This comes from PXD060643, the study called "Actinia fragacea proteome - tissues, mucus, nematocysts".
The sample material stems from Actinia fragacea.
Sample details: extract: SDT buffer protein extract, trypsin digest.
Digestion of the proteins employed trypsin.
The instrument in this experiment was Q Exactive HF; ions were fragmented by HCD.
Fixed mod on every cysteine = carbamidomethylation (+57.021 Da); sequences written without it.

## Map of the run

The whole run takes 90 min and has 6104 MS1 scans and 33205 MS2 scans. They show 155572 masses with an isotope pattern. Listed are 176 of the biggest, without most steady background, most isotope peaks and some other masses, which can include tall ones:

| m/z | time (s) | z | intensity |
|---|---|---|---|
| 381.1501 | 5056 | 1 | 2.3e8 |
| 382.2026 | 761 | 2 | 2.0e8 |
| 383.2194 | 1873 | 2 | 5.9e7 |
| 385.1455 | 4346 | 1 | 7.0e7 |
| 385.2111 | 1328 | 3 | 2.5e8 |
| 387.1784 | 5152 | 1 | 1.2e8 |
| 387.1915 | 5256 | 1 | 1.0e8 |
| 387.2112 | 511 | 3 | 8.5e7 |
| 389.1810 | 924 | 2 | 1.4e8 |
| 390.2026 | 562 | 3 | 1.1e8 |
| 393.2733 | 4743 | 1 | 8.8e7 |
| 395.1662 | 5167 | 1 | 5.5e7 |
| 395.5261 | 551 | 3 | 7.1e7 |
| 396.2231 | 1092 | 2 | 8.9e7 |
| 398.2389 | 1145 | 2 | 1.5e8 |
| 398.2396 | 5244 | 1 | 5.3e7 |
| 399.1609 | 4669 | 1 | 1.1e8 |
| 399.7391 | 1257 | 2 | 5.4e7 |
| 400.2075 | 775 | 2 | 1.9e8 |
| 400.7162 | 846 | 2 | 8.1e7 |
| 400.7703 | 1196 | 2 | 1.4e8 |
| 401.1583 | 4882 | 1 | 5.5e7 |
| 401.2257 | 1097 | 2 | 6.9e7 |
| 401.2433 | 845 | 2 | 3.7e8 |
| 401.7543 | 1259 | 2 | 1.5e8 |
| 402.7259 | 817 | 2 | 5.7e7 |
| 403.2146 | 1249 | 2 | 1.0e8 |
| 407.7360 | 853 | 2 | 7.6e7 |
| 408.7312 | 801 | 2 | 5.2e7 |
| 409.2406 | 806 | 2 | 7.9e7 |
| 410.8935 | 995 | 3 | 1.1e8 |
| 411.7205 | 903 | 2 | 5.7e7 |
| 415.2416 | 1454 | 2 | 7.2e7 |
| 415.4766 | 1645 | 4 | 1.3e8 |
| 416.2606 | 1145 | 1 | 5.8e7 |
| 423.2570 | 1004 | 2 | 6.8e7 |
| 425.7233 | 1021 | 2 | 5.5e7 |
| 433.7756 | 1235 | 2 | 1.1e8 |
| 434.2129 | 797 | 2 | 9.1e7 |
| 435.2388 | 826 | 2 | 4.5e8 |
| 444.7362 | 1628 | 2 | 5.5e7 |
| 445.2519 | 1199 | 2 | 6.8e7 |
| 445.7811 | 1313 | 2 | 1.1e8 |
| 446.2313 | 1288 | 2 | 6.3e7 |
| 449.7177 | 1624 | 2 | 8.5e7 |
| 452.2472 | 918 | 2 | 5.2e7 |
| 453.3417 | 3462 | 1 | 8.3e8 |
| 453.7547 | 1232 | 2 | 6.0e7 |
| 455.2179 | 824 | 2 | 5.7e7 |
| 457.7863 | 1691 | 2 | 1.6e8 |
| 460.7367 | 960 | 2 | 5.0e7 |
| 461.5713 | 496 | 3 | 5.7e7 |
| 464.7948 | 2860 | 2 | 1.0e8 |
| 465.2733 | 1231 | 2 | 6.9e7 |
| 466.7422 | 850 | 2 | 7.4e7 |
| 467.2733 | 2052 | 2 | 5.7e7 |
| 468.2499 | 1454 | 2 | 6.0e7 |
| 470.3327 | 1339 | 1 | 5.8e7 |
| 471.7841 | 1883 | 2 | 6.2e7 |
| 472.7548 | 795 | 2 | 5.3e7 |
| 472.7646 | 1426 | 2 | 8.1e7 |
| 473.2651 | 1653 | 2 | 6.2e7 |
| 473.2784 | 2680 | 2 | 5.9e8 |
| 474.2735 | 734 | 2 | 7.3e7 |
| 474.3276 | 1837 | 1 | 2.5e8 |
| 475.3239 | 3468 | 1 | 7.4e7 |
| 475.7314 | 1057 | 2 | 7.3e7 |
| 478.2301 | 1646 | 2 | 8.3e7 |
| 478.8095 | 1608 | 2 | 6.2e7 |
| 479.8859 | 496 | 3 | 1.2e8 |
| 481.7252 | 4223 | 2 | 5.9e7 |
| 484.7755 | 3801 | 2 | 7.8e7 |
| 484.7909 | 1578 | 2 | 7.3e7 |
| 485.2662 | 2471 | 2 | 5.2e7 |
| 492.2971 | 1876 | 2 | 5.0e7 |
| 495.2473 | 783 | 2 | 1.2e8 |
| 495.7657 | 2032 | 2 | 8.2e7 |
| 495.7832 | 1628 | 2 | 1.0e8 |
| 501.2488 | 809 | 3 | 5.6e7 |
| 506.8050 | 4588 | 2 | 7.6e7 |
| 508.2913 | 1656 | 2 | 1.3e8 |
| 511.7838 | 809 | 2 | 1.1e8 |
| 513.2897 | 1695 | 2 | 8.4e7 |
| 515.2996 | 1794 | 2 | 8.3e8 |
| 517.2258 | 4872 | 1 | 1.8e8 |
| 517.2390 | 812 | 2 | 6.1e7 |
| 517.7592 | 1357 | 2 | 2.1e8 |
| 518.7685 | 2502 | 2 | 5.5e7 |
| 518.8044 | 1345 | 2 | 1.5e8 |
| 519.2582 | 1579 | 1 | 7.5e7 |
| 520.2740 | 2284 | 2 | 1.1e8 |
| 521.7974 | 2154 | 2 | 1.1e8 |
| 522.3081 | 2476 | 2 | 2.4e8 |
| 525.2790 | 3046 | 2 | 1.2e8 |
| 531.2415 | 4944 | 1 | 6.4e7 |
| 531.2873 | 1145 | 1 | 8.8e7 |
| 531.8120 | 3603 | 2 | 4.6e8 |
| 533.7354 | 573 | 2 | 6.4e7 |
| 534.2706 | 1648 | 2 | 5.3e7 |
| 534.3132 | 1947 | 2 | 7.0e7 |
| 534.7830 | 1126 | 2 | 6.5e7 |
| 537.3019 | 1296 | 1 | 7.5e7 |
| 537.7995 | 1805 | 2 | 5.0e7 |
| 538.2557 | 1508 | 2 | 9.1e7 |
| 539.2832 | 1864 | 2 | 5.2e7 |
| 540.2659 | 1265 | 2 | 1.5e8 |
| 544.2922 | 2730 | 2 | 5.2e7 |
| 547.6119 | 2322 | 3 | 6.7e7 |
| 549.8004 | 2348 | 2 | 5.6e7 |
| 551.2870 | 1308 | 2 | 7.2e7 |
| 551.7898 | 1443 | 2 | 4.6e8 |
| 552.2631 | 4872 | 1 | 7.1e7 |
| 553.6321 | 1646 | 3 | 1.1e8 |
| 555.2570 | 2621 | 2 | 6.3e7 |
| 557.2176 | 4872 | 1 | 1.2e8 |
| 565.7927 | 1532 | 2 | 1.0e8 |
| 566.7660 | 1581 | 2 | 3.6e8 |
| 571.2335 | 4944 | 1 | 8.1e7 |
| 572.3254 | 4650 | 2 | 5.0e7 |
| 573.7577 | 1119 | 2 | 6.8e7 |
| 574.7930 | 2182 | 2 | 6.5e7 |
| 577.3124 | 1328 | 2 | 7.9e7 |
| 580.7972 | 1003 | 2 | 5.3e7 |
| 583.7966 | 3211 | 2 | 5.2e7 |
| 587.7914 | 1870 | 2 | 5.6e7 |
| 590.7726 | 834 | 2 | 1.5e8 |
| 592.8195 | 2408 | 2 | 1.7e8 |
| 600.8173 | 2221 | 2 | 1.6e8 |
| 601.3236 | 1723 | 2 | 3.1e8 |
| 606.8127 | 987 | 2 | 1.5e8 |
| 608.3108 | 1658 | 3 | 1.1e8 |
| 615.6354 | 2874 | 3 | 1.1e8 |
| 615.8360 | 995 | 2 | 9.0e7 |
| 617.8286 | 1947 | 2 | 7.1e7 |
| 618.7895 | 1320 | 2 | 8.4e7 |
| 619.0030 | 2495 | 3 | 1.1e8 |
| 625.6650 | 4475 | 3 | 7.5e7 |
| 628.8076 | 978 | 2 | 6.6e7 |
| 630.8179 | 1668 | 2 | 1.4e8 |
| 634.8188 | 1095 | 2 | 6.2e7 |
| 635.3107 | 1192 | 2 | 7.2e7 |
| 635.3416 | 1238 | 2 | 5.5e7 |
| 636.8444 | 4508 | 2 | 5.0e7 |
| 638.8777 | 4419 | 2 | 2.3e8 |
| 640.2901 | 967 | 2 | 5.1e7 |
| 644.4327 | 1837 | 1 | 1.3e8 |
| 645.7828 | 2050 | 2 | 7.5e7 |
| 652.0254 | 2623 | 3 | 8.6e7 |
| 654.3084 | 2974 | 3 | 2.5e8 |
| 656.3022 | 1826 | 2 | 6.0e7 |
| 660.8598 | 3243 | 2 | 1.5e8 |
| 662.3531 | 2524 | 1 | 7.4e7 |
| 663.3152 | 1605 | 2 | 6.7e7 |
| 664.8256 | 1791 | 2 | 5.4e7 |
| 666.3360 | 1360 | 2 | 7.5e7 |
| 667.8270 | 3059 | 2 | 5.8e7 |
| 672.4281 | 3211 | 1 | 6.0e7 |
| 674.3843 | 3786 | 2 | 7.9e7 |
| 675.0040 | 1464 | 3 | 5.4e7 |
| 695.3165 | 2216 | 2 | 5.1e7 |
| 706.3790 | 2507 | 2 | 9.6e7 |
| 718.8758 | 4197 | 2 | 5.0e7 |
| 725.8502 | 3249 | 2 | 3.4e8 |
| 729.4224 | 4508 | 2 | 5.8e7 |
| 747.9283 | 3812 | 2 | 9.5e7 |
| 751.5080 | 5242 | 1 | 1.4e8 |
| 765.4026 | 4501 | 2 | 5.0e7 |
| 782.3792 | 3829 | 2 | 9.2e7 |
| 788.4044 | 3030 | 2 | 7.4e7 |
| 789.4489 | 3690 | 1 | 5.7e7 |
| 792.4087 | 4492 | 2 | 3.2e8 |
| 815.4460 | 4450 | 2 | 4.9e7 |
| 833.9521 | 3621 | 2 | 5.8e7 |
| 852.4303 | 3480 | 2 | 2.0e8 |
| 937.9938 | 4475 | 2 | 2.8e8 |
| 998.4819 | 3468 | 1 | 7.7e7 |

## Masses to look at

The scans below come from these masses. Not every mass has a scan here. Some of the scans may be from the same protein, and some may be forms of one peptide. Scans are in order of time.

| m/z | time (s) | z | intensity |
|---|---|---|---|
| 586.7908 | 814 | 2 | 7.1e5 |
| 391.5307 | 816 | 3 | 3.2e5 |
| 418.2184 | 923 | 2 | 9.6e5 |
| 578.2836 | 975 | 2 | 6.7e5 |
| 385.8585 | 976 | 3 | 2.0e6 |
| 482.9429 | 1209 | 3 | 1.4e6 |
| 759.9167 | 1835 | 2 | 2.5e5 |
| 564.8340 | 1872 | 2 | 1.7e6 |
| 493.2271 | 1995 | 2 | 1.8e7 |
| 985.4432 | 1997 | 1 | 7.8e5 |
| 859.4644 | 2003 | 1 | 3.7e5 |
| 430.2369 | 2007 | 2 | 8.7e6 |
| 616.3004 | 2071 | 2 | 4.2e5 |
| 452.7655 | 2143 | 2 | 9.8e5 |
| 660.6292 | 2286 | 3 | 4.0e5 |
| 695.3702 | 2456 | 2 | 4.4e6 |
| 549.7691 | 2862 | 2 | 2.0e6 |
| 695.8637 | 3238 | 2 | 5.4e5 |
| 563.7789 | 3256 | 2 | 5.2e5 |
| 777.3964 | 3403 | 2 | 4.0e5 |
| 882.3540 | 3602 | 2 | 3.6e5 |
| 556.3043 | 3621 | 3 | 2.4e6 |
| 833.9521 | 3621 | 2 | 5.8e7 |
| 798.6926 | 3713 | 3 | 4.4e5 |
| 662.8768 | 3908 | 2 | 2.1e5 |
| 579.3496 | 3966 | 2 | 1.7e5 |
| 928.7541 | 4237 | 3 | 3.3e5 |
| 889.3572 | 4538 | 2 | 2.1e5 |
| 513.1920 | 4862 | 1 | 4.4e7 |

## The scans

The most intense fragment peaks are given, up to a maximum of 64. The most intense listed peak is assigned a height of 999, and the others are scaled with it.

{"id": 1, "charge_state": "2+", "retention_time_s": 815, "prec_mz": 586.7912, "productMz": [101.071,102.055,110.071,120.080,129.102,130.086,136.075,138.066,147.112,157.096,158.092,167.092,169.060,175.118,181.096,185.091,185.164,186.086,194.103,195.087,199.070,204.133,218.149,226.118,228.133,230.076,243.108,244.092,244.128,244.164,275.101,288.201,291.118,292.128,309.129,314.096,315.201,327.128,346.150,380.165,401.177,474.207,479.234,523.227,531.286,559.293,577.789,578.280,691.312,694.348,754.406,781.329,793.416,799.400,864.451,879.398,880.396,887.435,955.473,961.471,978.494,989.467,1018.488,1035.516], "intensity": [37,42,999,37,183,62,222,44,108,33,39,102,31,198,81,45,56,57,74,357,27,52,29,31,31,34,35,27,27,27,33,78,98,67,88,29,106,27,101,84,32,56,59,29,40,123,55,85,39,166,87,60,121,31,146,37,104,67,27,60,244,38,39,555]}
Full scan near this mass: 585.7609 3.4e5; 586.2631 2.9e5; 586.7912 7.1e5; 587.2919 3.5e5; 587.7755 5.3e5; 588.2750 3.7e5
Leading candidate: HGNAVYLNER, 99%
Peak labels: y1 +R 175.118 | y4 +LNE 531.286 | y5 +Y 694.348 | y6 +V 793.416 | y7 +A 864.451 | y8 +N 978.494 | y9 +G 1035.516 | b2 +HG 195.087 | b3 +N 309.129 | b4 +A 380.165 | b5 +V 479.234 | y1-NH3 158.092 | y3-NH3 401.177 | y8-NH3 961.471 | y9-NH3 1018.488 | b3-H2O 291.118 | a2 167.092 | precursor-H2O^2+ 577.789 | precursor-NH3^2+ 578.280 | internal NA 186.086 | internal LN 228.133 | internal GNA 243.108 | internal NE 244.092 | imm. E 102.055 | imm. H 110.071 | imm. Y 136.075

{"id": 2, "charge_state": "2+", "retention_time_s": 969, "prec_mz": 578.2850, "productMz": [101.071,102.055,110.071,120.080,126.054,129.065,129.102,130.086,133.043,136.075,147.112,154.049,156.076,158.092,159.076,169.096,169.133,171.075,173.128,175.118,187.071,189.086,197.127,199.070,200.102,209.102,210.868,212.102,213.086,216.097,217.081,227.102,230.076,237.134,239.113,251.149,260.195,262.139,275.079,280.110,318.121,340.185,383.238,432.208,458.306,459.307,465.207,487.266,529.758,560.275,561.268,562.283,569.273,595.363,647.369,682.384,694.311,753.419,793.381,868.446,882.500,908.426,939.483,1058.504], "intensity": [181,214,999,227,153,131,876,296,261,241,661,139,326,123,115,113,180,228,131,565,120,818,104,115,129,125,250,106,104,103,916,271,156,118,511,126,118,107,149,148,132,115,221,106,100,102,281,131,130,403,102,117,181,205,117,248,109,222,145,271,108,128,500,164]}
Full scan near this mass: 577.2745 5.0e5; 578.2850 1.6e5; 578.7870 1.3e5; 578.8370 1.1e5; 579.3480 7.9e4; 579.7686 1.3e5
Leading candidate: SEADADALHVK, 99%
Peak labels: y1 +K 147.112 | y3 +HV 383.238 | y6 +DAL 682.384 | y7 +A 753.419 | y8 +D 868.446 | y9 +A 939.483 | b2 +SE 217.081 | y1-H2O 129.102 | y1-NH3 130.086 | b2-H2O 199.070 | a2 189.086 | precursor-H2O^2+ 569.273 | imm. E 102.055 | imm. H 110.071

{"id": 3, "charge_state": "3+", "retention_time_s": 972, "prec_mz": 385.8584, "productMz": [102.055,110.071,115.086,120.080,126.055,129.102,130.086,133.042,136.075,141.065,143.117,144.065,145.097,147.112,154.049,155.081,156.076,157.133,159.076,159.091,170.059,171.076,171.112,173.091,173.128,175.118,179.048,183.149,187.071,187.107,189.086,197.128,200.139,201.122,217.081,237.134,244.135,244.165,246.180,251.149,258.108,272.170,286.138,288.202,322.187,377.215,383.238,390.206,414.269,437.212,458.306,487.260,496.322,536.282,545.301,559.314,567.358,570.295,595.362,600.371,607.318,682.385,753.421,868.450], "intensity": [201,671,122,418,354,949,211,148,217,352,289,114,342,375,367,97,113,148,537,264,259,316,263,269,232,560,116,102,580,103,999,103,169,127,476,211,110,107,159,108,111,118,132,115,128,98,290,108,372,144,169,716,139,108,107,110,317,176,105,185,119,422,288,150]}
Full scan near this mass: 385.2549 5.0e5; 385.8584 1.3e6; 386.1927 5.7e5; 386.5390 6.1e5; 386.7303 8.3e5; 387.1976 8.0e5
The same neutral mass as scan 2, in a different charge state and at about the same time. The peaks in common include that scan's b2, y1, y3, y6, y7 and y8.
Leading candidate: SEADADALHVK, 99%
Peak labels: y1 +K 147.112 | y2 +V 246.180 | y3 +H 383.238 | y4 +L 496.322 | y5 +A 567.358 | y6 +D 682.385 | y7 +A 753.421 | y7^2+ 377.215 | y8 +D 868.450 | b2 +SE 217.081 | y1-H2O 129.102 | y1-NH3 130.086 | a2 189.086 | internal ADA 258.108 | internal ALH 322.187 | internal DALH 437.212 | imm. E 102.055 | imm. H 110.071

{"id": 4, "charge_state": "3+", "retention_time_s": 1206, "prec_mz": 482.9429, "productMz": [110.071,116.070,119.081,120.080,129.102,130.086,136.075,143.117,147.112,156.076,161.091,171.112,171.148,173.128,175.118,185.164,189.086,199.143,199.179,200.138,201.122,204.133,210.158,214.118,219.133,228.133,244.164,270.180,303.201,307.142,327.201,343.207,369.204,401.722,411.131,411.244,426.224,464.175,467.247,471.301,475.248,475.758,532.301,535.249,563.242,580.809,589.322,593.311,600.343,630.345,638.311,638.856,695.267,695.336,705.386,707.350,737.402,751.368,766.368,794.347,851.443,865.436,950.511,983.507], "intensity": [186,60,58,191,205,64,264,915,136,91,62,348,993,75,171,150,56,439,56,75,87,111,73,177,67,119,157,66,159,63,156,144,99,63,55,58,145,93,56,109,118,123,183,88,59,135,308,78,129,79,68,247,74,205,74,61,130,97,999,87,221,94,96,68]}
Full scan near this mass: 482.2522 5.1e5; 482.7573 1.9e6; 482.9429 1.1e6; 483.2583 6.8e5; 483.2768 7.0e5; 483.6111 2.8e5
Leading candidate: GIVNLVNHEKPAR, 99%
Peak labels: y1 +R 175.118 | y3 +PA 343.207 | y4 +K 471.301 | y5 +E 600.343 | y6 +H 737.402 | y6^2+ 369.204 | y7 +N 851.443 | y7^2+ 426.224 | y8 +V 950.511 | y8^2+ 475.758 | y9^2+ +L 532.301 | y10^2+ +N 589.322 | y11^2+ +V 638.856 | b2 +GI 171.112 | b3 +V 270.180 | y8-NH3^2+ 467.247 | y10-NH3^2+ 580.809 | y11-NH3^2+ 630.345 | a2 143.117 | internal IVN 327.201 | imm. H 110.071

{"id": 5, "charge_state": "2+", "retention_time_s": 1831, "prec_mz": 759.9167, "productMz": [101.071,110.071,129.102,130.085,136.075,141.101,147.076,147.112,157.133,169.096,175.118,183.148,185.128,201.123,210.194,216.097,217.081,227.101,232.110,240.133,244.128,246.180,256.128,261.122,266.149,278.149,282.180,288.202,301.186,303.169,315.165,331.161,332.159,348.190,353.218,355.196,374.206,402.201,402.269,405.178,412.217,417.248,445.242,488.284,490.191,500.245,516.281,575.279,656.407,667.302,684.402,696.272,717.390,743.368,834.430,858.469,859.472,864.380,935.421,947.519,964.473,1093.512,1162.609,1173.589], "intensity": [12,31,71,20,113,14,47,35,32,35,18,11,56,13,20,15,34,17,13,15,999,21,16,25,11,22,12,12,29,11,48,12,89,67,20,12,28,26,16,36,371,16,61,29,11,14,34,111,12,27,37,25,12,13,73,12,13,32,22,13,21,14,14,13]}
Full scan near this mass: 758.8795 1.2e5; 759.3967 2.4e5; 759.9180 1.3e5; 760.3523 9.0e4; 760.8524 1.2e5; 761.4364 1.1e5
Leading candidate: KAGVNTIPGYDGVVK picked at isotope +1, 80%
Peak labels: y1 +K 147.112 | y2 +V 246.180 | y4 +GV 402.269 | y8 834.430 | y9 +I 947.519 | y11 +NT 1162.609 | b7 684.402 | b12 1173.589 | y1-H2O 129.102 | y1-NH3 130.085 | b3-NH3 240.133 | a7 656.407 | imm. Y 136.075

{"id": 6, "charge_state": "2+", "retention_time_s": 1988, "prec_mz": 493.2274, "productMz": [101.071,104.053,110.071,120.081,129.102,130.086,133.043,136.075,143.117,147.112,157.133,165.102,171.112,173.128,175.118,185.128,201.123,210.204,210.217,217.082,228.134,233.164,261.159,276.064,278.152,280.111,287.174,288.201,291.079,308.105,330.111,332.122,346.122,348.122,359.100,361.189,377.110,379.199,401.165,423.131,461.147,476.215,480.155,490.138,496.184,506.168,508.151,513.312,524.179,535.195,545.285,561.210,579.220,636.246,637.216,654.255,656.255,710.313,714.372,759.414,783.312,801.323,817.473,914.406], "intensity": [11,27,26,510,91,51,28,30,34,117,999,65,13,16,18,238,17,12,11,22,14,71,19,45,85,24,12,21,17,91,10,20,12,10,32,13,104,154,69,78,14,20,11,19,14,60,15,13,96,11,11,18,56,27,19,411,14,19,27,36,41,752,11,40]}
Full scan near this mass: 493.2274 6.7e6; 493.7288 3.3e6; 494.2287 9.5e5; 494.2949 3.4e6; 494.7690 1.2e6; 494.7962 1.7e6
Leading candidate: ALFCDTMK, 99%
Peak labels: y1 +K 147.112 | y2 +M 278.152 | y3 +T 379.199 | y5 +CD 654.255 | y6 +F 801.323 | y6^2+ 401.165 | y7 +L 914.406 | b2 +AL 185.128 | y1-H2O 129.102 | y1-NH3 130.086 | y3-H2O 361.189 | y4-H2O 476.215 | y5-H2O 636.246 | y6-H2O 783.312 | a2 157.133 | internal DT 217.082 | internal LF-CO 233.164 | internal LF 261.159 | internal CD 276.064 | internal FC-CO 280.111 | internal FC 308.105 | internal DTM-H2O 330.111 | internal DTM 348.122 | internal CDT-H2O 359.100 | internal CDT 377.110 | internal FCD 423.131 | internal CDTM 508.151 | internal FCDT 524.179 | imm. M 104.053 | imm. F 120.081 | imm. C(cam) 133.043

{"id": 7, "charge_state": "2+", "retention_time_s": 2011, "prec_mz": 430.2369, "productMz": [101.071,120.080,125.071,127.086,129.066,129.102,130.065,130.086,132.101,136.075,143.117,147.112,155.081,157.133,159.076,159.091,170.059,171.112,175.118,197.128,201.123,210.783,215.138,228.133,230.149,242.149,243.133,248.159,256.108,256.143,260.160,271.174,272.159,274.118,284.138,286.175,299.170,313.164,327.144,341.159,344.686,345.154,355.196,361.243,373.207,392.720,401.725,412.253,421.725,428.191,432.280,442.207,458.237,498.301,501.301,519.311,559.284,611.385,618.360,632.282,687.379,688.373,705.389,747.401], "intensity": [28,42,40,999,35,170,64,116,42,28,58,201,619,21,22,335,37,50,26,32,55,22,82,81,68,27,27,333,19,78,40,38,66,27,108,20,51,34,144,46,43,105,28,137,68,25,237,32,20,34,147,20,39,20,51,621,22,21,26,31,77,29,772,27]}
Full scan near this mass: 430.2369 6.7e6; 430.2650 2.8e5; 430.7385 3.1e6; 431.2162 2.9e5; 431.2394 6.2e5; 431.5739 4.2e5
Leading candidate: GPWSALTK, 99%
Peak labels: y1 +K 147.112 | y2 +T 248.159 | y3 +L 361.243 | y4 +A 432.280 | y5 +S 519.311 | y5^2+ 260.160 | y6 +W 705.389 | y7^2+ +P 401.725 | b2 +GP 155.081 | b3 +W 341.159 | b4 +S 428.191 | y1-H2O 129.102 | y1-NH3 130.086 | y2-H2O 230.149 | y5-H2O 501.301 | y6-H2O 687.379 | y6-NH3^2+ 344.686 | y7-H2O^2+ 392.720 | a2 127.086 | a3 313.164 | precursor-NH3^2+ 421.725 | internal SA 159.076 | internal LT-H2O 197.128 | internal LT 215.138 | internal WS-H2O 256.108 | internal PW-CO 256.143 | internal SAL 272.159 | internal WS 274.118 | internal PW 284.138 | internal ALT 286.175 | internal WSA-H2O 327.144 | internal WSA 345.154 | internal SALT 373.207 | internal PWSA 442.207 | internal WSAL 458.237 | imm. W 159.091

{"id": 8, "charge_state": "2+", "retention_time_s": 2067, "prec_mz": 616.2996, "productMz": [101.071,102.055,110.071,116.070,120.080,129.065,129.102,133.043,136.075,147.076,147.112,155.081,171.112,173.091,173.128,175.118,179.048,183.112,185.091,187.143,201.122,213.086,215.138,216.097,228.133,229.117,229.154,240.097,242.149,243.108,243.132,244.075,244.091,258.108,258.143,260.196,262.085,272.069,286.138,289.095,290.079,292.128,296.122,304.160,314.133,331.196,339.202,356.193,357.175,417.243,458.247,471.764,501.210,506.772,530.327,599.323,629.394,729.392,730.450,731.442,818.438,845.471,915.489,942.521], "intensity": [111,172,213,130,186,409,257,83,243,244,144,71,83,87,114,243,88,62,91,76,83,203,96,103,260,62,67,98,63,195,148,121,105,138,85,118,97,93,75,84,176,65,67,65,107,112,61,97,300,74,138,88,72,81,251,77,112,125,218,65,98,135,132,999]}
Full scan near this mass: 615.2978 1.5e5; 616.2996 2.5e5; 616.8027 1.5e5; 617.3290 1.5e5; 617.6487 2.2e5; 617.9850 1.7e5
Leading candidate: ECPDTVLIER, 99%
Peak labels: y1 +R 175.118 | y2 +E 304.160 | y3 +I 417.243 | y4 +L 530.327 | y5 +V 629.394 | y7 +DT 845.471 | y8 +P 942.521 | y8^2+ 471.764 | b2 +EC 290.079 | b2-H2O 272.069 | a1 102.055 | a2 262.085 | internal PDT-H2O 296.122 | internal PDT 314.133 | imm. C(cam) 133.043

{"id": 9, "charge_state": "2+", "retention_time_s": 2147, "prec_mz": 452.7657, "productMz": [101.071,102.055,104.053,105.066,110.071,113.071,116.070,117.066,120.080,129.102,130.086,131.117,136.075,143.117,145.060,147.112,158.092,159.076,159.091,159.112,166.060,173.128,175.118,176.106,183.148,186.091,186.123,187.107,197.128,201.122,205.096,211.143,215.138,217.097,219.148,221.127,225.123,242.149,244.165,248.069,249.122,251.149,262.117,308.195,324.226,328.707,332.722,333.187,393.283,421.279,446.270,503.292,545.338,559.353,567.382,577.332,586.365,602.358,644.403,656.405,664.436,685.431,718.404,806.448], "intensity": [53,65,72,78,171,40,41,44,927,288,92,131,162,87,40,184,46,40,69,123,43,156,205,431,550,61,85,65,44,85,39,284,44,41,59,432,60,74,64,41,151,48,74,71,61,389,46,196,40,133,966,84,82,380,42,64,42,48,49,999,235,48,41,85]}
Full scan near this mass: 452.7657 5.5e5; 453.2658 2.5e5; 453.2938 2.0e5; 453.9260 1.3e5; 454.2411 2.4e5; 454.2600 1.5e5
Leading candidate: FTPILSAR, 85%
Peak labels: y1 +R 175.118 | y3 +SA 333.187 | y4 +L 446.270 | y5 +I 559.353 | y6 +P 656.405 | y6^2+ 328.707 | b2 +FT 249.122 | y1-NH3 158.092 | a2 221.127 | internal SA 159.076 | internal LS-CO 173.128 | internal PI-CO 183.148 | internal LS 201.122 | internal PI 211.143 | internal PIL 324.226 | imm. F 120.080

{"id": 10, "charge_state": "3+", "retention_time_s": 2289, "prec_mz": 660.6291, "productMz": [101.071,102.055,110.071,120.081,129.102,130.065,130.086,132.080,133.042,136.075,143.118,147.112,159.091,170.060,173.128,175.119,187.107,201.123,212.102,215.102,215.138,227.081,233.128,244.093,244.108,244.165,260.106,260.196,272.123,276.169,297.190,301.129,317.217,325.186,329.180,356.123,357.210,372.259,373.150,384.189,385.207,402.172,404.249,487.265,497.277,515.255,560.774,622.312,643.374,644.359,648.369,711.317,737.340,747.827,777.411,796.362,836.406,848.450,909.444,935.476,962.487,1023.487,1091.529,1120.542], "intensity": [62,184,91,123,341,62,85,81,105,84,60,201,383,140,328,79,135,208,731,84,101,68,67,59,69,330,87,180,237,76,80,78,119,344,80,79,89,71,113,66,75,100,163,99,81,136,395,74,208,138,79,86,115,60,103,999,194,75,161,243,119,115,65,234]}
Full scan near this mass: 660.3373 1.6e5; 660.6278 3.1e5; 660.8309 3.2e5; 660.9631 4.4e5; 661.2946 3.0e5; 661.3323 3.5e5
Leading candidate: WGEICNEENAEEFKPK, 99%
Peak labels: y1 +K 147.112 | y2 +P 244.165 | y3 +K 372.259 | y5 +EF 648.369 | y6 +E 777.411 | y7 +A 848.450 | y8 +N 962.487 | y9 +E 1091.529 | y12^2+ +CNE 747.827 | b2 +WG 244.108 | b3 +E 373.150 | y1-H2O 129.102 | y1-NH3 130.086 | imm. E 102.055 | imm. F 120.081 | imm. C(cam) 133.042 | imm. W 159.091

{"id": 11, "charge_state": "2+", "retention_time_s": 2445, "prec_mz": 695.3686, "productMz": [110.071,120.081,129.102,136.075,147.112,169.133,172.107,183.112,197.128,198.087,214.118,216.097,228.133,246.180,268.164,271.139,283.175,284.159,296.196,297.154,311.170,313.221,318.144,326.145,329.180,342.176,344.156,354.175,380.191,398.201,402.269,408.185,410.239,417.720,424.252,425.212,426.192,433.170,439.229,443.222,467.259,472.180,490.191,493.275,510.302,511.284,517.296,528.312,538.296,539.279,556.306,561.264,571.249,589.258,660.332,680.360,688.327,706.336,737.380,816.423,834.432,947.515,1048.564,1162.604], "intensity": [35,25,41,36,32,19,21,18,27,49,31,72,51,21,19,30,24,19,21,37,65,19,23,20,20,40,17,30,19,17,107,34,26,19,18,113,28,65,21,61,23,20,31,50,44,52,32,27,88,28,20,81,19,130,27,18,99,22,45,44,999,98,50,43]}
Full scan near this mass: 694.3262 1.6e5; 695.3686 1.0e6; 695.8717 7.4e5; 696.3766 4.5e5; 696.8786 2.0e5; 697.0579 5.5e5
Leading candidate: AGVNTIPGYDGVVK, 99%
Peak labels: y1 +K 147.112 | y2 +V 246.180 | y4 +GV 402.269 | y5 +D 517.296 | y6 +Y 680.360 | y7 +G 737.380 | y8 +P 834.432 | y8^2+ 417.720 | y9 +I 947.515 | y10 +T 1048.564 | y11 +N 1162.604 | b3 +AGV 228.133 | b4 +N 342.176 | b5 +T 443.222 | b6 +I 556.306 | y1-H2O 129.102 | y8-H2O 816.423 | b5-H2O 425.212 | b5-NH3 426.192 | b6-H2O 538.296 | b6-NH3 539.279 | a6 528.312 | internal NT-H2O 198.087 | internal VN 214.118 | internal NT 216.097 | internal IPG 268.164 | internal GVN 271.139 | internal NTI-H2O 311.170 | internal PGY 318.144 | internal NTI 329.180 | internal PGYD 433.170 | internal PGYDG 490.191 | internal PGYDGV 589.258 | imm. Y 136.075

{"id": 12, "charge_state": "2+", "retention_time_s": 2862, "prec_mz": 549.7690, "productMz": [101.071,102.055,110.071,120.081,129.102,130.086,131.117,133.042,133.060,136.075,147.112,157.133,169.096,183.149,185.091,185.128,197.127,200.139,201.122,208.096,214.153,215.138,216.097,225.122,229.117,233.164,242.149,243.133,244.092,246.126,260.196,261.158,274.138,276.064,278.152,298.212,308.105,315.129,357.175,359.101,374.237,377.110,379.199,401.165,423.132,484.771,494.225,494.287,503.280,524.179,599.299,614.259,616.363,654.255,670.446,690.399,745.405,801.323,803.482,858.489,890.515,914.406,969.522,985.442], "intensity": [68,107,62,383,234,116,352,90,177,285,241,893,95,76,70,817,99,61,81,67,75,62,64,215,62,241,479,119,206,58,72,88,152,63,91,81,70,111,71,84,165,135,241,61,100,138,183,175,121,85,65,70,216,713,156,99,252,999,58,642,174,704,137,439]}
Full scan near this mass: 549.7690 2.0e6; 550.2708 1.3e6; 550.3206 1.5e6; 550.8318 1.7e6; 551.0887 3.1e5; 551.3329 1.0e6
Relative to scan 6, the neutral mass is about 113.08 Da heavier. The peaks in common include scan 6's y1, y2, y3, y5, y6, y6^2+ and y7. Shifted by that mass: scan 6's b2 to 298.212 (b3 here).
Leading candidate: LALFCDTMK, 99%
Peak labels: y1 +K 147.112 | y2 +M 278.152 | y3 +T 379.199 | y4 +D 494.225 | y5 +C 654.255 | y6 +F 801.323 | y6^2+ 401.165 | y7 +L 914.406 | y8 +A 985.442 | b2 +LA 185.128 | b3 +L 298.212 | y1-H2O 129.102 | y1-NH3 130.086 | a2 157.133 | internal LF-CO 233.164 | internal LF 261.158 | internal CD 276.064 | internal FC 308.105 | internal CDT-H2O 359.101 | internal CDT 377.110 | internal FCD 423.132 | internal FCDT 524.179 | imm. F 120.081 | imm. C(cam) 133.042

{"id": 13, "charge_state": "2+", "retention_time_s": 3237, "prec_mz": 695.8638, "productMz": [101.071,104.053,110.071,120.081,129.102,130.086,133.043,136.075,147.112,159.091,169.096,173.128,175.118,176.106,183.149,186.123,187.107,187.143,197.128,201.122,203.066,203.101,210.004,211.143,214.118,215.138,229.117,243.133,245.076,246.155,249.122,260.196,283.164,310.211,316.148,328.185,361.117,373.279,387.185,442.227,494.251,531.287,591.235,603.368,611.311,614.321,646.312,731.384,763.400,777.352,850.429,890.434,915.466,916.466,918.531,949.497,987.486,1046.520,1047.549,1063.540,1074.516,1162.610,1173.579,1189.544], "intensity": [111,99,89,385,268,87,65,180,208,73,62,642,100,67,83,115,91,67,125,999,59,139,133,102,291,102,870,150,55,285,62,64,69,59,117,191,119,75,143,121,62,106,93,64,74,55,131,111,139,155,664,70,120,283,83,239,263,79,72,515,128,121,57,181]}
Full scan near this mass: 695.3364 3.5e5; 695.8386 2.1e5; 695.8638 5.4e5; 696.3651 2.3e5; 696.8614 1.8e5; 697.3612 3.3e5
Leading candidate: DLVNVSCTELIK, 99%
Peak labels: y1 +K 147.112 | y2 +I 260.196 | y3 +L 373.279 | y5 +TE 603.368 | y6 +C 763.400 | y7 +S 850.429 | y8 +V 949.497 | y9 +N 1063.540 | y10 +V 1162.610 | b2 +DL 229.117 | b3 +V 328.185 | b4 +N 442.227 | y1-H2O 129.102 | y1-NH3 130.086 | y9-NH3 1046.520 | a2 201.122 | internal VS-H2O 169.096 | internal VN-CO 186.123 | internal VS 187.107 | internal VN 214.118 | internal EL-CO 215.138 | internal EL 243.133 | imm. C(cam) 133.043

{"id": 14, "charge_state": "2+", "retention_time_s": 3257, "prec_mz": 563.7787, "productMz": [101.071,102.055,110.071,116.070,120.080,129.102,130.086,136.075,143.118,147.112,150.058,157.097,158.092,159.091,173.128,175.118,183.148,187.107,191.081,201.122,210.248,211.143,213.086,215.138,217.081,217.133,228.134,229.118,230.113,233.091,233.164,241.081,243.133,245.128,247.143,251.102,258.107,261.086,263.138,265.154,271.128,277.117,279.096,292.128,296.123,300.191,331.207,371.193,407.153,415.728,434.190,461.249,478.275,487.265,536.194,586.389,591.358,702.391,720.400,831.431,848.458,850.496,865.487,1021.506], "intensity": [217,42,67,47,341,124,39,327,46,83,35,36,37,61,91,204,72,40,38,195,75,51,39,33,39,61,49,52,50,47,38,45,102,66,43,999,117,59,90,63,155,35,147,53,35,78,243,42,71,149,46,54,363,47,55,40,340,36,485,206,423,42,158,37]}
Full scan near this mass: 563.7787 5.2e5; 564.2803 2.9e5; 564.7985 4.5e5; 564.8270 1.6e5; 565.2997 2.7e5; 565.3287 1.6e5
Leading candidate: DYQELFGVR, 99%
Peak labels: y1 +R 175.118 | y3 +GV 331.207 | y4 +F 478.275 | y5 +L 591.358 | y6 +E 720.400 | y7 +Q 848.458 | b2 +DY 279.096 | b3 +Q 407.153 | b4 +E 536.194 | y1-NH3 158.092 | y4-NH3 461.249 | y6-H2O 702.391 | y7-NH3 831.431 | y7-H2O^2+ 415.728 | b2-H2O 261.086 | a2 251.102 | internal GV-CO 129.102 | internal GV 157.097 | internal EL-CO 215.138 | internal QE-CO 230.113 | internal EL 243.133 | internal QE 258.107 | internal YQ 292.128 | internal QEL 371.193 | imm. Q 101.071 | imm. E 102.055 | imm. F 120.080 | imm. Y 136.075

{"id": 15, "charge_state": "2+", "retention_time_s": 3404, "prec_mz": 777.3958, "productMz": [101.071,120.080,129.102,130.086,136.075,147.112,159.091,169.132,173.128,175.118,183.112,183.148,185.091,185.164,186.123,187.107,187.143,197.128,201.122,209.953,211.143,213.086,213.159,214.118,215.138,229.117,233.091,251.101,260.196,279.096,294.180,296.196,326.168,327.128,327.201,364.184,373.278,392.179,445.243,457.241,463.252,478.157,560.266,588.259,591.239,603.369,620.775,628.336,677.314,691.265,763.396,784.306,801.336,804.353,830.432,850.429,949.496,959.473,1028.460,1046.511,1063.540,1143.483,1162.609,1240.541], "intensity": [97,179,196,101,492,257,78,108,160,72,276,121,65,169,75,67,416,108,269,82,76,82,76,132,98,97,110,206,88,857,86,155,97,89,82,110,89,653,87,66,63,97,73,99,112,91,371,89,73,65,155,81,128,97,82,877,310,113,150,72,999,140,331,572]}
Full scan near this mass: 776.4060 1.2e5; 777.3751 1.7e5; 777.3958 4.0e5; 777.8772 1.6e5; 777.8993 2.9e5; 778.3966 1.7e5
Compared with scan 13, the neutral mass is about 163.06 Da heavier. Shared peaks include scan 13's y2, y3, y5, y6, y7, y8, y9 and y10. Moved by the same mass: scan 13's b2 to 392.179 (b3 here).
Leading candidate: YDLVNVSCTELIK, 99%
Peak labels: y1 +K 147.112 | y2 +I 260.196 | y3 +L 373.278 | y5 +TE 603.369 | y6 +C 763.396 | y7 +S 850.429 | y8 +V 949.496 | y9 +N 1063.540 | y10 +V 1162.609 | b2 +YD 279.096 | b3 +L 392.179 | y1-H2O 129.102 | y1-NH3 130.086 | y9-NH3 1046.511 | b5-NH3 588.259 | a2 251.101 | a3 364.184 | internal LV-CO 185.164 | internal VN-CO 186.123 | internal VS 187.107 | internal LV 213.159 | internal VN 214.118 | internal DL 229.117 | internal LVN 327.201 | internal SCTE 478.157 | imm. Y 136.075
Likely interfering peptide: VTLPDNLNDDYFK/2 at m/z 777.38, with b2 201.122 | y2 294.180 | y3 457.241 | y6 801.336 | y8 1028.460 | y9 1143.483 | y10 1240.541

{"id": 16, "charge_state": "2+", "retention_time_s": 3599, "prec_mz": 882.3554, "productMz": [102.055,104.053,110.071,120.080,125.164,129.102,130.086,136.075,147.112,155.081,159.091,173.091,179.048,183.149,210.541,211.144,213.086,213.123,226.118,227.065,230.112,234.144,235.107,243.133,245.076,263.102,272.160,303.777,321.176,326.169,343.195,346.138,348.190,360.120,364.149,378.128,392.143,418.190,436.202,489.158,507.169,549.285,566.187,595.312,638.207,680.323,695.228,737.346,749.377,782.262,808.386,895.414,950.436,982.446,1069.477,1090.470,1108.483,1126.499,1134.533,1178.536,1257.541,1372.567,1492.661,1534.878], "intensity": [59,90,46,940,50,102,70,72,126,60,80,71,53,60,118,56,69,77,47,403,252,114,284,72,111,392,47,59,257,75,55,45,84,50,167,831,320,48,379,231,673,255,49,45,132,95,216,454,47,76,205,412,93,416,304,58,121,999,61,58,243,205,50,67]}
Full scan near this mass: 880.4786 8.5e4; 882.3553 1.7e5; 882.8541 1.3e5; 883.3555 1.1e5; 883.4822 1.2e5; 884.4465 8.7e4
Leading candidate: [Acetyl]-SDFDMGSSSAGMLDSSK, 99%
Peak labels: y1 +K 147.112 | y2 +S 234.144 | y3 +S 321.176 | y4 +D 436.202 | y5 +L 549.285 | y6 +M 680.323 | y7 +G 737.346 | y8 +A 808.386 | y9 +S 895.414 | y10 +S 982.446 | y11 +S 1069.477 | y12 +G 1126.499 | y13 +M 1257.541 | y14 +D 1372.567 | b2 +[Acetyl]-SD 245.076 | b3 +F 392.143 | b4 +D 507.169 | b5 +M 638.207 | b6 +G 695.228 | b7 +S 782.262 | y1-H2O 129.102 | y1-NH3 130.086 | y4-H2O 418.190 | y12-H2O 1108.483 | b2-H2O 227.065 | b4-H2O 489.158 | a1 102.055 | a3 364.149 | internal DF-CO 235.107 | internal DF 263.102 | internal DFD 378.128 | imm. M 104.053 | imm. F 120.080

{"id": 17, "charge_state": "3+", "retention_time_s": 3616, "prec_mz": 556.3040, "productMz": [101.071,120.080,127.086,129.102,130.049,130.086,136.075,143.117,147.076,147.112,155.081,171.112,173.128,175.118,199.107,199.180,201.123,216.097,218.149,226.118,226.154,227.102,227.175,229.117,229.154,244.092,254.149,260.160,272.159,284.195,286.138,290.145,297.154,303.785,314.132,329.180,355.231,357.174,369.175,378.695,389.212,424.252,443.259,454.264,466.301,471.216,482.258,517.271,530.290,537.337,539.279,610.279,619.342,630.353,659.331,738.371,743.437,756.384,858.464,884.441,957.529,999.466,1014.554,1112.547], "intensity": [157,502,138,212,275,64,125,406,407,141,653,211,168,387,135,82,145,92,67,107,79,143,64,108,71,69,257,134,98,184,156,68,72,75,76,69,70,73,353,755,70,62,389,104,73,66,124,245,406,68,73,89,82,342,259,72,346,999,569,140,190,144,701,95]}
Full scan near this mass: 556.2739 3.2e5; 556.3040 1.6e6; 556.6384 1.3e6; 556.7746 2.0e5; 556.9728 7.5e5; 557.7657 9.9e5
Leading candidate: GLLASIIDGAPESPQAK, 99%
Peak labels: y1 +K 147.112 | y2 +A 218.149 | y4 +PQ 443.259 | y5 +S 530.290 | y6 +E 659.331 | y7 +P 756.384 | y7^2+ 378.695 | y9 +GA 884.441 | y10 +D 999.466 | y11 +I 1112.547 | b2 +GL 171.112 | b3 +L 284.195 | b4 +A 355.231 | y1-H2O 129.102 | y1-NH3 130.086 | y2-NH3 201.123 | y3-NH3 329.180 | y7-H2O 738.371 | b5-H2O 424.252 | b6-H2O 537.337 | a2 143.117 | internal GAP 226.118 | internal DGA 244.092 | internal LAS-H2O 254.149 | internal LAS 272.159 | internal IDG 286.138 | internal PQA 297.154 | internal PES 314.132 | internal IDGA 357.174 | internal PESPQA 610.279 | imm. Q 101.071

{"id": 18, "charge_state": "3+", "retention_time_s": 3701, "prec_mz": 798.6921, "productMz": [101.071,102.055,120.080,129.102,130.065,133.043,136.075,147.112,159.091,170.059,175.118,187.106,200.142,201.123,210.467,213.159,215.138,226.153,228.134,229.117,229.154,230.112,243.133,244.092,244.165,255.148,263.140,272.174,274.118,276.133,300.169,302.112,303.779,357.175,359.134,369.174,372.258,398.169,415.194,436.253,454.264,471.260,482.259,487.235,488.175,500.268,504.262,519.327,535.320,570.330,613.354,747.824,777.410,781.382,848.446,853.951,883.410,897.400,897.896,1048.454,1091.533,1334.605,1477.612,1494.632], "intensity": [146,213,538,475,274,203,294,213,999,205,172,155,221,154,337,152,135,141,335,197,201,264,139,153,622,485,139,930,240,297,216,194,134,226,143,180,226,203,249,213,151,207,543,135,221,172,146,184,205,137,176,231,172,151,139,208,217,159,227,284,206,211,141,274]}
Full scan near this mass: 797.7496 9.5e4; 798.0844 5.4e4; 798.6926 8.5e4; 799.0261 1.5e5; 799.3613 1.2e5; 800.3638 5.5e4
Relative to scan 10, this peptide measures about 414.19 Da heavier. The peaks in common include that scan's y1, y2, y3, y6, y7, y9 and y12^2+.
Leading candidate: WLDWGEICNEENAEEFKPK, 99%
Peak labels: y1 +K 147.112 | y2 +P 244.165 | y3 +K 372.258 | y4 +F 519.327 | y6 +EE 777.410 | y7 +A 848.446 | y9 +EN 1091.533 | y11 +NE 1334.605 | y12 +C 1494.632 | y12^2+ 747.824 | y15^2+ +GEI 897.400 | b2 +WL 300.169 | b3 +D 415.194 | y1-H2O 129.102 | y2-H2O 226.153 | y12-NH3 1477.612 | a2 272.174 | internal DWG 359.134 | internal DWGE 488.175 | imm. E 102.055 | imm. F 120.080 | imm. C(cam) 133.043 | imm. W 159.091 | y15^2+ isotope 897.896

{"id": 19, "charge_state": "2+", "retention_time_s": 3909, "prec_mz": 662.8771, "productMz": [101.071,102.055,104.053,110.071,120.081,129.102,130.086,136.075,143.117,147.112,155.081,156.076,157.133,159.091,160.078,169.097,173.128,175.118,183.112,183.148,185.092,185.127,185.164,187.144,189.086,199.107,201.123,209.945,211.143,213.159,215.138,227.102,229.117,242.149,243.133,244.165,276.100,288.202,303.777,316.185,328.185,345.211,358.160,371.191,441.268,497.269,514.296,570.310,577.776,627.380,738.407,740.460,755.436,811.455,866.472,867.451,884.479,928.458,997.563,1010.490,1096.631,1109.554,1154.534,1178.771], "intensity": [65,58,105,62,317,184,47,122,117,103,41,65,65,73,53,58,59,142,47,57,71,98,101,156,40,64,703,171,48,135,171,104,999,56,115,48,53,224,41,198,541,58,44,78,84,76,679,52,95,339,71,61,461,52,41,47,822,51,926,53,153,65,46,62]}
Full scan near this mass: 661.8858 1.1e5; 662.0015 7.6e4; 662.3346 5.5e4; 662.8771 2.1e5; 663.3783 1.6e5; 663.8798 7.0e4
Leading candidate: DLVLEQLPEIR, 99%
Peak labels: y1 +R 175.118 | y2 +I 288.202 | y4 +PE 514.296 | y5 +L 627.380 | y6 +Q 755.436 | y7 +E 884.479 | y8 +L 997.563 | y9 +V 1096.631 | b2 +DL 229.117 | b3 +V 328.185 | b4 +L 441.268 | b5 +E 570.310 | b7 +QL 811.455 | y4-NH3 497.269 | y6-NH3 738.407 | y7-H2O 866.472 | y7-NH3 867.451 | a2 201.123 | internal LP-CO 183.148 | internal LV-CO 185.164 | internal PE-CO 199.107 | internal LP 211.143 | internal LV 213.159 | internal LE-CO 215.138 | internal PE 227.102 | internal QL 242.149 | internal LE 243.133 | internal LEQ 371.191 | imm. Q 101.071 | imm. E 102.055

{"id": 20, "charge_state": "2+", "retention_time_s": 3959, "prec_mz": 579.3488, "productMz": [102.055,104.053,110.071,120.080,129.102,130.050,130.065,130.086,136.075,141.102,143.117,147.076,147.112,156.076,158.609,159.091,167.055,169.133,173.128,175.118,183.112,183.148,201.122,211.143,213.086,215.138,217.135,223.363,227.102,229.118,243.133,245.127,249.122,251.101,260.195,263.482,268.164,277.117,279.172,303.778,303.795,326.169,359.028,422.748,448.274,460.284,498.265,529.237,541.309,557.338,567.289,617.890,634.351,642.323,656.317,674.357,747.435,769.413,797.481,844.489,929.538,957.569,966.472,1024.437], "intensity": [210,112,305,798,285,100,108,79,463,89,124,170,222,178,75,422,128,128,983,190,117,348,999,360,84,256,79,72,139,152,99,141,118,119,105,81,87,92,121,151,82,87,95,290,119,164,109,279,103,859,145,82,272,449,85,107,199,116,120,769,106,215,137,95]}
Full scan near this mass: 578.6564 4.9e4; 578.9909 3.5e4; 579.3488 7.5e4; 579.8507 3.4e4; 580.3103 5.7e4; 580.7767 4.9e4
Leading candidate: SILPLWTSIK, 99%
Peak labels: y1 +K 147.112 | y2 +I 260.195 | y4 +TS 448.274 | y5 +W 634.351 | y6 +L 747.435 | y7 +P 844.489 | y7^2+ 422.748 | y8 +L 957.569 | b2 +SI 201.122 | y1-H2O 129.102 | y1-NH3 130.086 | b2-H2O 183.112 | a2 173.128 | internal PLWT 498.265 | imm. W 159.091

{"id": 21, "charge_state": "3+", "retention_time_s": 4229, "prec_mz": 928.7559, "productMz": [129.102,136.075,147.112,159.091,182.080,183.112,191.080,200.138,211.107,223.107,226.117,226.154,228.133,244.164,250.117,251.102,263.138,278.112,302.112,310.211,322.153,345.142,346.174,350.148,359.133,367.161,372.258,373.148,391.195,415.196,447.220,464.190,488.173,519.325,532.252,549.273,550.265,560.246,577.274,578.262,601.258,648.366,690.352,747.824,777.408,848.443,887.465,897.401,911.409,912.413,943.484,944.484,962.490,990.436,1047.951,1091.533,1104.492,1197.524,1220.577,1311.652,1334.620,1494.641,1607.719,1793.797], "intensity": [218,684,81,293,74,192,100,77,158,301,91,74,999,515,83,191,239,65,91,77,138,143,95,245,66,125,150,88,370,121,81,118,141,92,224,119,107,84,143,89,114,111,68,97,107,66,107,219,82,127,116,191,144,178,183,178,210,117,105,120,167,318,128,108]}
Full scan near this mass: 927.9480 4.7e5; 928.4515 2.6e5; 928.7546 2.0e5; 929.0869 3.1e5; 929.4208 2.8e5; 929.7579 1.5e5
Compared with scan 18, the neutral mass is about 390.19 Da heavier. The peaks in common include scan 18's y4, y6, y7, y9, y11, y12, y12^2+ and y15^2+. Moved by the same mass: that scan's b2 to 690.352 (b5 here).
Leading candidate: LNYWLDWGEICNEENAEEFKPK, 99%
Peak labels: y1 +K 147.112 | y2 +P 244.164 | y3 +K 372.258 | y4 +F 519.325 | y5 +E 648.366 | y6 +E 777.408 | y7 +A 848.443 | y8 +N 962.490 | y9 +E 1091.533 | y10 +E 1220.577 | y11 +N 1334.620 | y12 +C 1494.641 | y12^2+ 747.824 | y13 +I 1607.719 | y15 +GE 1793.797 | y15^2+ 897.401 | y16^2+ +W 990.436 | y17^2+ +D 1047.951 | y18^2+ +L 1104.492 | y19^2+ +W 1197.524 | b2 +LN 228.133 | b3 +Y 391.195 | b4 +W 577.274 | b5 +L 690.352 | y1-H2O 129.102 | y2-H2O 226.154 | y8-H2O 944.484 | b2-NH3 211.107 | b4-NH3 560.246 | a2 200.138 | internal NY-CO 250.117 | internal NY 278.112 | internal DW 302.112 | internal YW-CO 322.153 | internal YW 350.148 | internal DWG 359.133 | internal WGE 373.148 | internal WLD 415.196 | internal NYW 464.190 | internal DWGE 488.173 | imm. Y 136.075 | imm. W 159.091

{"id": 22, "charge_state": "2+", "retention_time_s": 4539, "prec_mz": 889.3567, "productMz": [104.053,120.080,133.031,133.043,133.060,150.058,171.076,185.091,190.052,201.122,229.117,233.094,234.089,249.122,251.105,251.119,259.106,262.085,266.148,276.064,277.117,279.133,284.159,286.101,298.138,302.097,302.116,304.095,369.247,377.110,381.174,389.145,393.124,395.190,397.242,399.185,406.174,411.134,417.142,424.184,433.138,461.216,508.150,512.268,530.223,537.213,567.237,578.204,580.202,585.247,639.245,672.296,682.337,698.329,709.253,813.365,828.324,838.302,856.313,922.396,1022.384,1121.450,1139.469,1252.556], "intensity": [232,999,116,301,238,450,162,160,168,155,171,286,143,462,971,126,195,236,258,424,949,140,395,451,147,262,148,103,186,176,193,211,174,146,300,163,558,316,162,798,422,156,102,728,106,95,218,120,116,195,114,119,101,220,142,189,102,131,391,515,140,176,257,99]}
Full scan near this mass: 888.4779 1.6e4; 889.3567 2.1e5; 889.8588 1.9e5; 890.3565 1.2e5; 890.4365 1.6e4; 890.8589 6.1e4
Leading candidate: EFFMDGEPSVIDCTM, 99%
Peak labels: y1 +M 150.058 | y2 +T 251.105 | y3 +C 411.134 | y5 +ID 639.245 | y8 +PSV 922.396 | b2 +EF 277.117 | b3 +F 424.184 | b7 856.313 | b10 +PSV 1139.469 | b11 +I 1252.556 | y2-H2O 233.094 | y3-H2O 393.124 | y4-H2O 508.150 | b2-H2O 259.106 | b3-H2O 406.174 | b4-H2O 537.213 | b7-H2O 838.302 | b9-H2O 1022.384 | b10-H2O 1121.450 | a2 249.122 | a7 828.324 | internal PS 185.091 | internal ID-CO 201.122 | internal ID 229.117 | internal CT-CO 234.089 | internal CT 262.085 | internal PSV-H2O 266.148 | internal DC 276.064 | internal PSV 284.159 | internal DGE 302.097 | internal MDG 304.095 | internal DCT 377.110 | internal IDC 389.145 | internal PSVI 397.242 | internal MDGE 433.138 | internal PSVID 512.268 | internal PSVIDC 672.296 | imm. M 104.053 | imm. F 120.080 | imm. C(cam) 133.043

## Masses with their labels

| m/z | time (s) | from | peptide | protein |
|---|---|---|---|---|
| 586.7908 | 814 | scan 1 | HGNAVYLNER | Propionyl-CoA carboxylase alpha chain, mitochondrial (A0A6P8GWY6) |
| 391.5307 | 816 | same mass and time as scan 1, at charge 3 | HGNAVYLNER | Propionyl-CoA carboxylase alpha chain, mitochondrial (A0A6P8GWY6) |
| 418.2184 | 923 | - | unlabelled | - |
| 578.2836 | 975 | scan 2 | SEADADALHVK | Propionyl-CoA carboxylase alpha chain, mitochondrial (A0A6P8GWY6) |
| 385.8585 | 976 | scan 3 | SEADADALHVK | Propionyl-CoA carboxylase alpha chain, mitochondrial (A0A6P8GWY6) |
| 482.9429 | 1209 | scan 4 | GIVNLVNHEKPAR | Pyridoxal-dependent decarboxylase domain-containing protein 2 (A0A6P8ILH5) |
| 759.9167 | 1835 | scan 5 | KAGVNTIPGYDGVVK picked at isotope +1 (uncertain) | Propionyl-CoA carboxylase alpha chain, mitochondrial (A0A6P8GWY6), if the peptide is right |
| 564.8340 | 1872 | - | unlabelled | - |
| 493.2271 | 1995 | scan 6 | ALFCDTMK | Failed axon connections homolog (A0A6P8HM51) |
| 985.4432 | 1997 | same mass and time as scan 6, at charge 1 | ALFCDTMK | Failed axon connections homolog (A0A6P8HM51) |
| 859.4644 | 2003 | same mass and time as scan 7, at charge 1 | GPWSALTK | Cytochrome c oxidase subunit 4 isoform 1, mitochondrial-like (A0A6P8I3G1) |
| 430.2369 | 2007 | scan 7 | GPWSALTK | Cytochrome c oxidase subunit 4 isoform 1, mitochondrial-like (A0A6P8I3G1) |
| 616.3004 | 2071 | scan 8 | ECPDTVLIER | Adenylate kinase 8-like (A0A6P8I9Q3) |
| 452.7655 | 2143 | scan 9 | FTPILSAR | Pyridoxal-dependent decarboxylase domain-containing protein 2 (A0A6P8ILH5) |
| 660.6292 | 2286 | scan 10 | WGEICNEENAEEFKPK | Failed axon connections homolog (A0A6P8HM51) |
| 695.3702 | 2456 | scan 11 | AGVNTIPGYDGVVK | Propionyl-CoA carboxylase alpha chain, mitochondrial (A0A6P8GWY6) |
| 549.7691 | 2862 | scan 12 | LALFCDTMK | Failed axon connections homolog (A0A6P8HM51) |
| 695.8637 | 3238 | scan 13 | DLVNVSCTELIK | Adenylate kinase 8-like (A0A6P8I9Q3) |
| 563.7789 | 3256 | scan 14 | DYQELFGVR | Actin-binding LIM protein 3-like (A0A6P8IJP9) |
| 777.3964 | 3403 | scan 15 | YDLVNVSCTELIK | Adenylate kinase 8-like (A0A6P8I9Q3) |
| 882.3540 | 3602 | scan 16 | [Acetyl]-SDFDMGSSSAGMLDSSK | Mitochondrial import inner membrane translocase subunit (A0A6P8IT84) |
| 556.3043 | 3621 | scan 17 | GLLASIIDGAPESPQAK | Failed axon connections homolog (A0A6P8HM51) |
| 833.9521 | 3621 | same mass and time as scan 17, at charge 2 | GLLASIIDGAPESPQAK | Failed axon connections homolog (A0A6P8HM51) |
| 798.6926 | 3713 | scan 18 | WLDWGEICNEENAEEFKPK | Failed axon connections homolog (A0A6P8HM51) |
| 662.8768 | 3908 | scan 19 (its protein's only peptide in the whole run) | DLVLEQLPEIR | Zinc finger MYND domain-containing protein 10 (A0A6P8H0D0) (rests on one peptide) |
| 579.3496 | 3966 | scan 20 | SILPLWTSIK | Pyridoxal-dependent decarboxylase domain-containing protein 2 (A0A6P8ILH5) |
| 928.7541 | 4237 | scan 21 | LNYWLDWGEICNEENAEEFKPK | Failed axon connections homolog (A0A6P8HM51) |
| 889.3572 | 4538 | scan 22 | EFFMDGEPSVIDCTM | Failed axon connections homolog (A0A6P8HM51) |
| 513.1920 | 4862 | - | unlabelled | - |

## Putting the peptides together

- Scans 1, 2, 3 and 11: 3 peptides of Propionyl-CoA carboxylase alpha chain, mitochondrial (LOC116286391, A0A6P8GWY6, Actinia tenebrosa). These scans cover residues 78-88, 171-184 and 263-272 of its 718 residues. Scan 5 may belong here too.
- Scans 4, 9 and 20: 3 peptides of Pyridoxal-dependent decarboxylase domain-containing protein 2 (LOC116302377, A0A6P8ILH5, Actinia tenebrosa). These scans cover residues 85-97, 355-364 and 492-499 of its 754 residues.
- Scans 6, 10, 12, 17, 18, 21 and 22: 7 peptides of Failed axon connections homolog (LOC116292858, A0A6P8HM51, Actinia tenebrosa). These scans cover residues 239-253, 255-271 and 280-310 of its 402 residues.
- Scans 8, 13 and 15: 3 peptides of Adenylate kinase 8-like (LOC116297731, A0A6P8I9Q3, Actinia tenebrosa). These scans cover residues 164-173 and 291-303 of its 480 residues.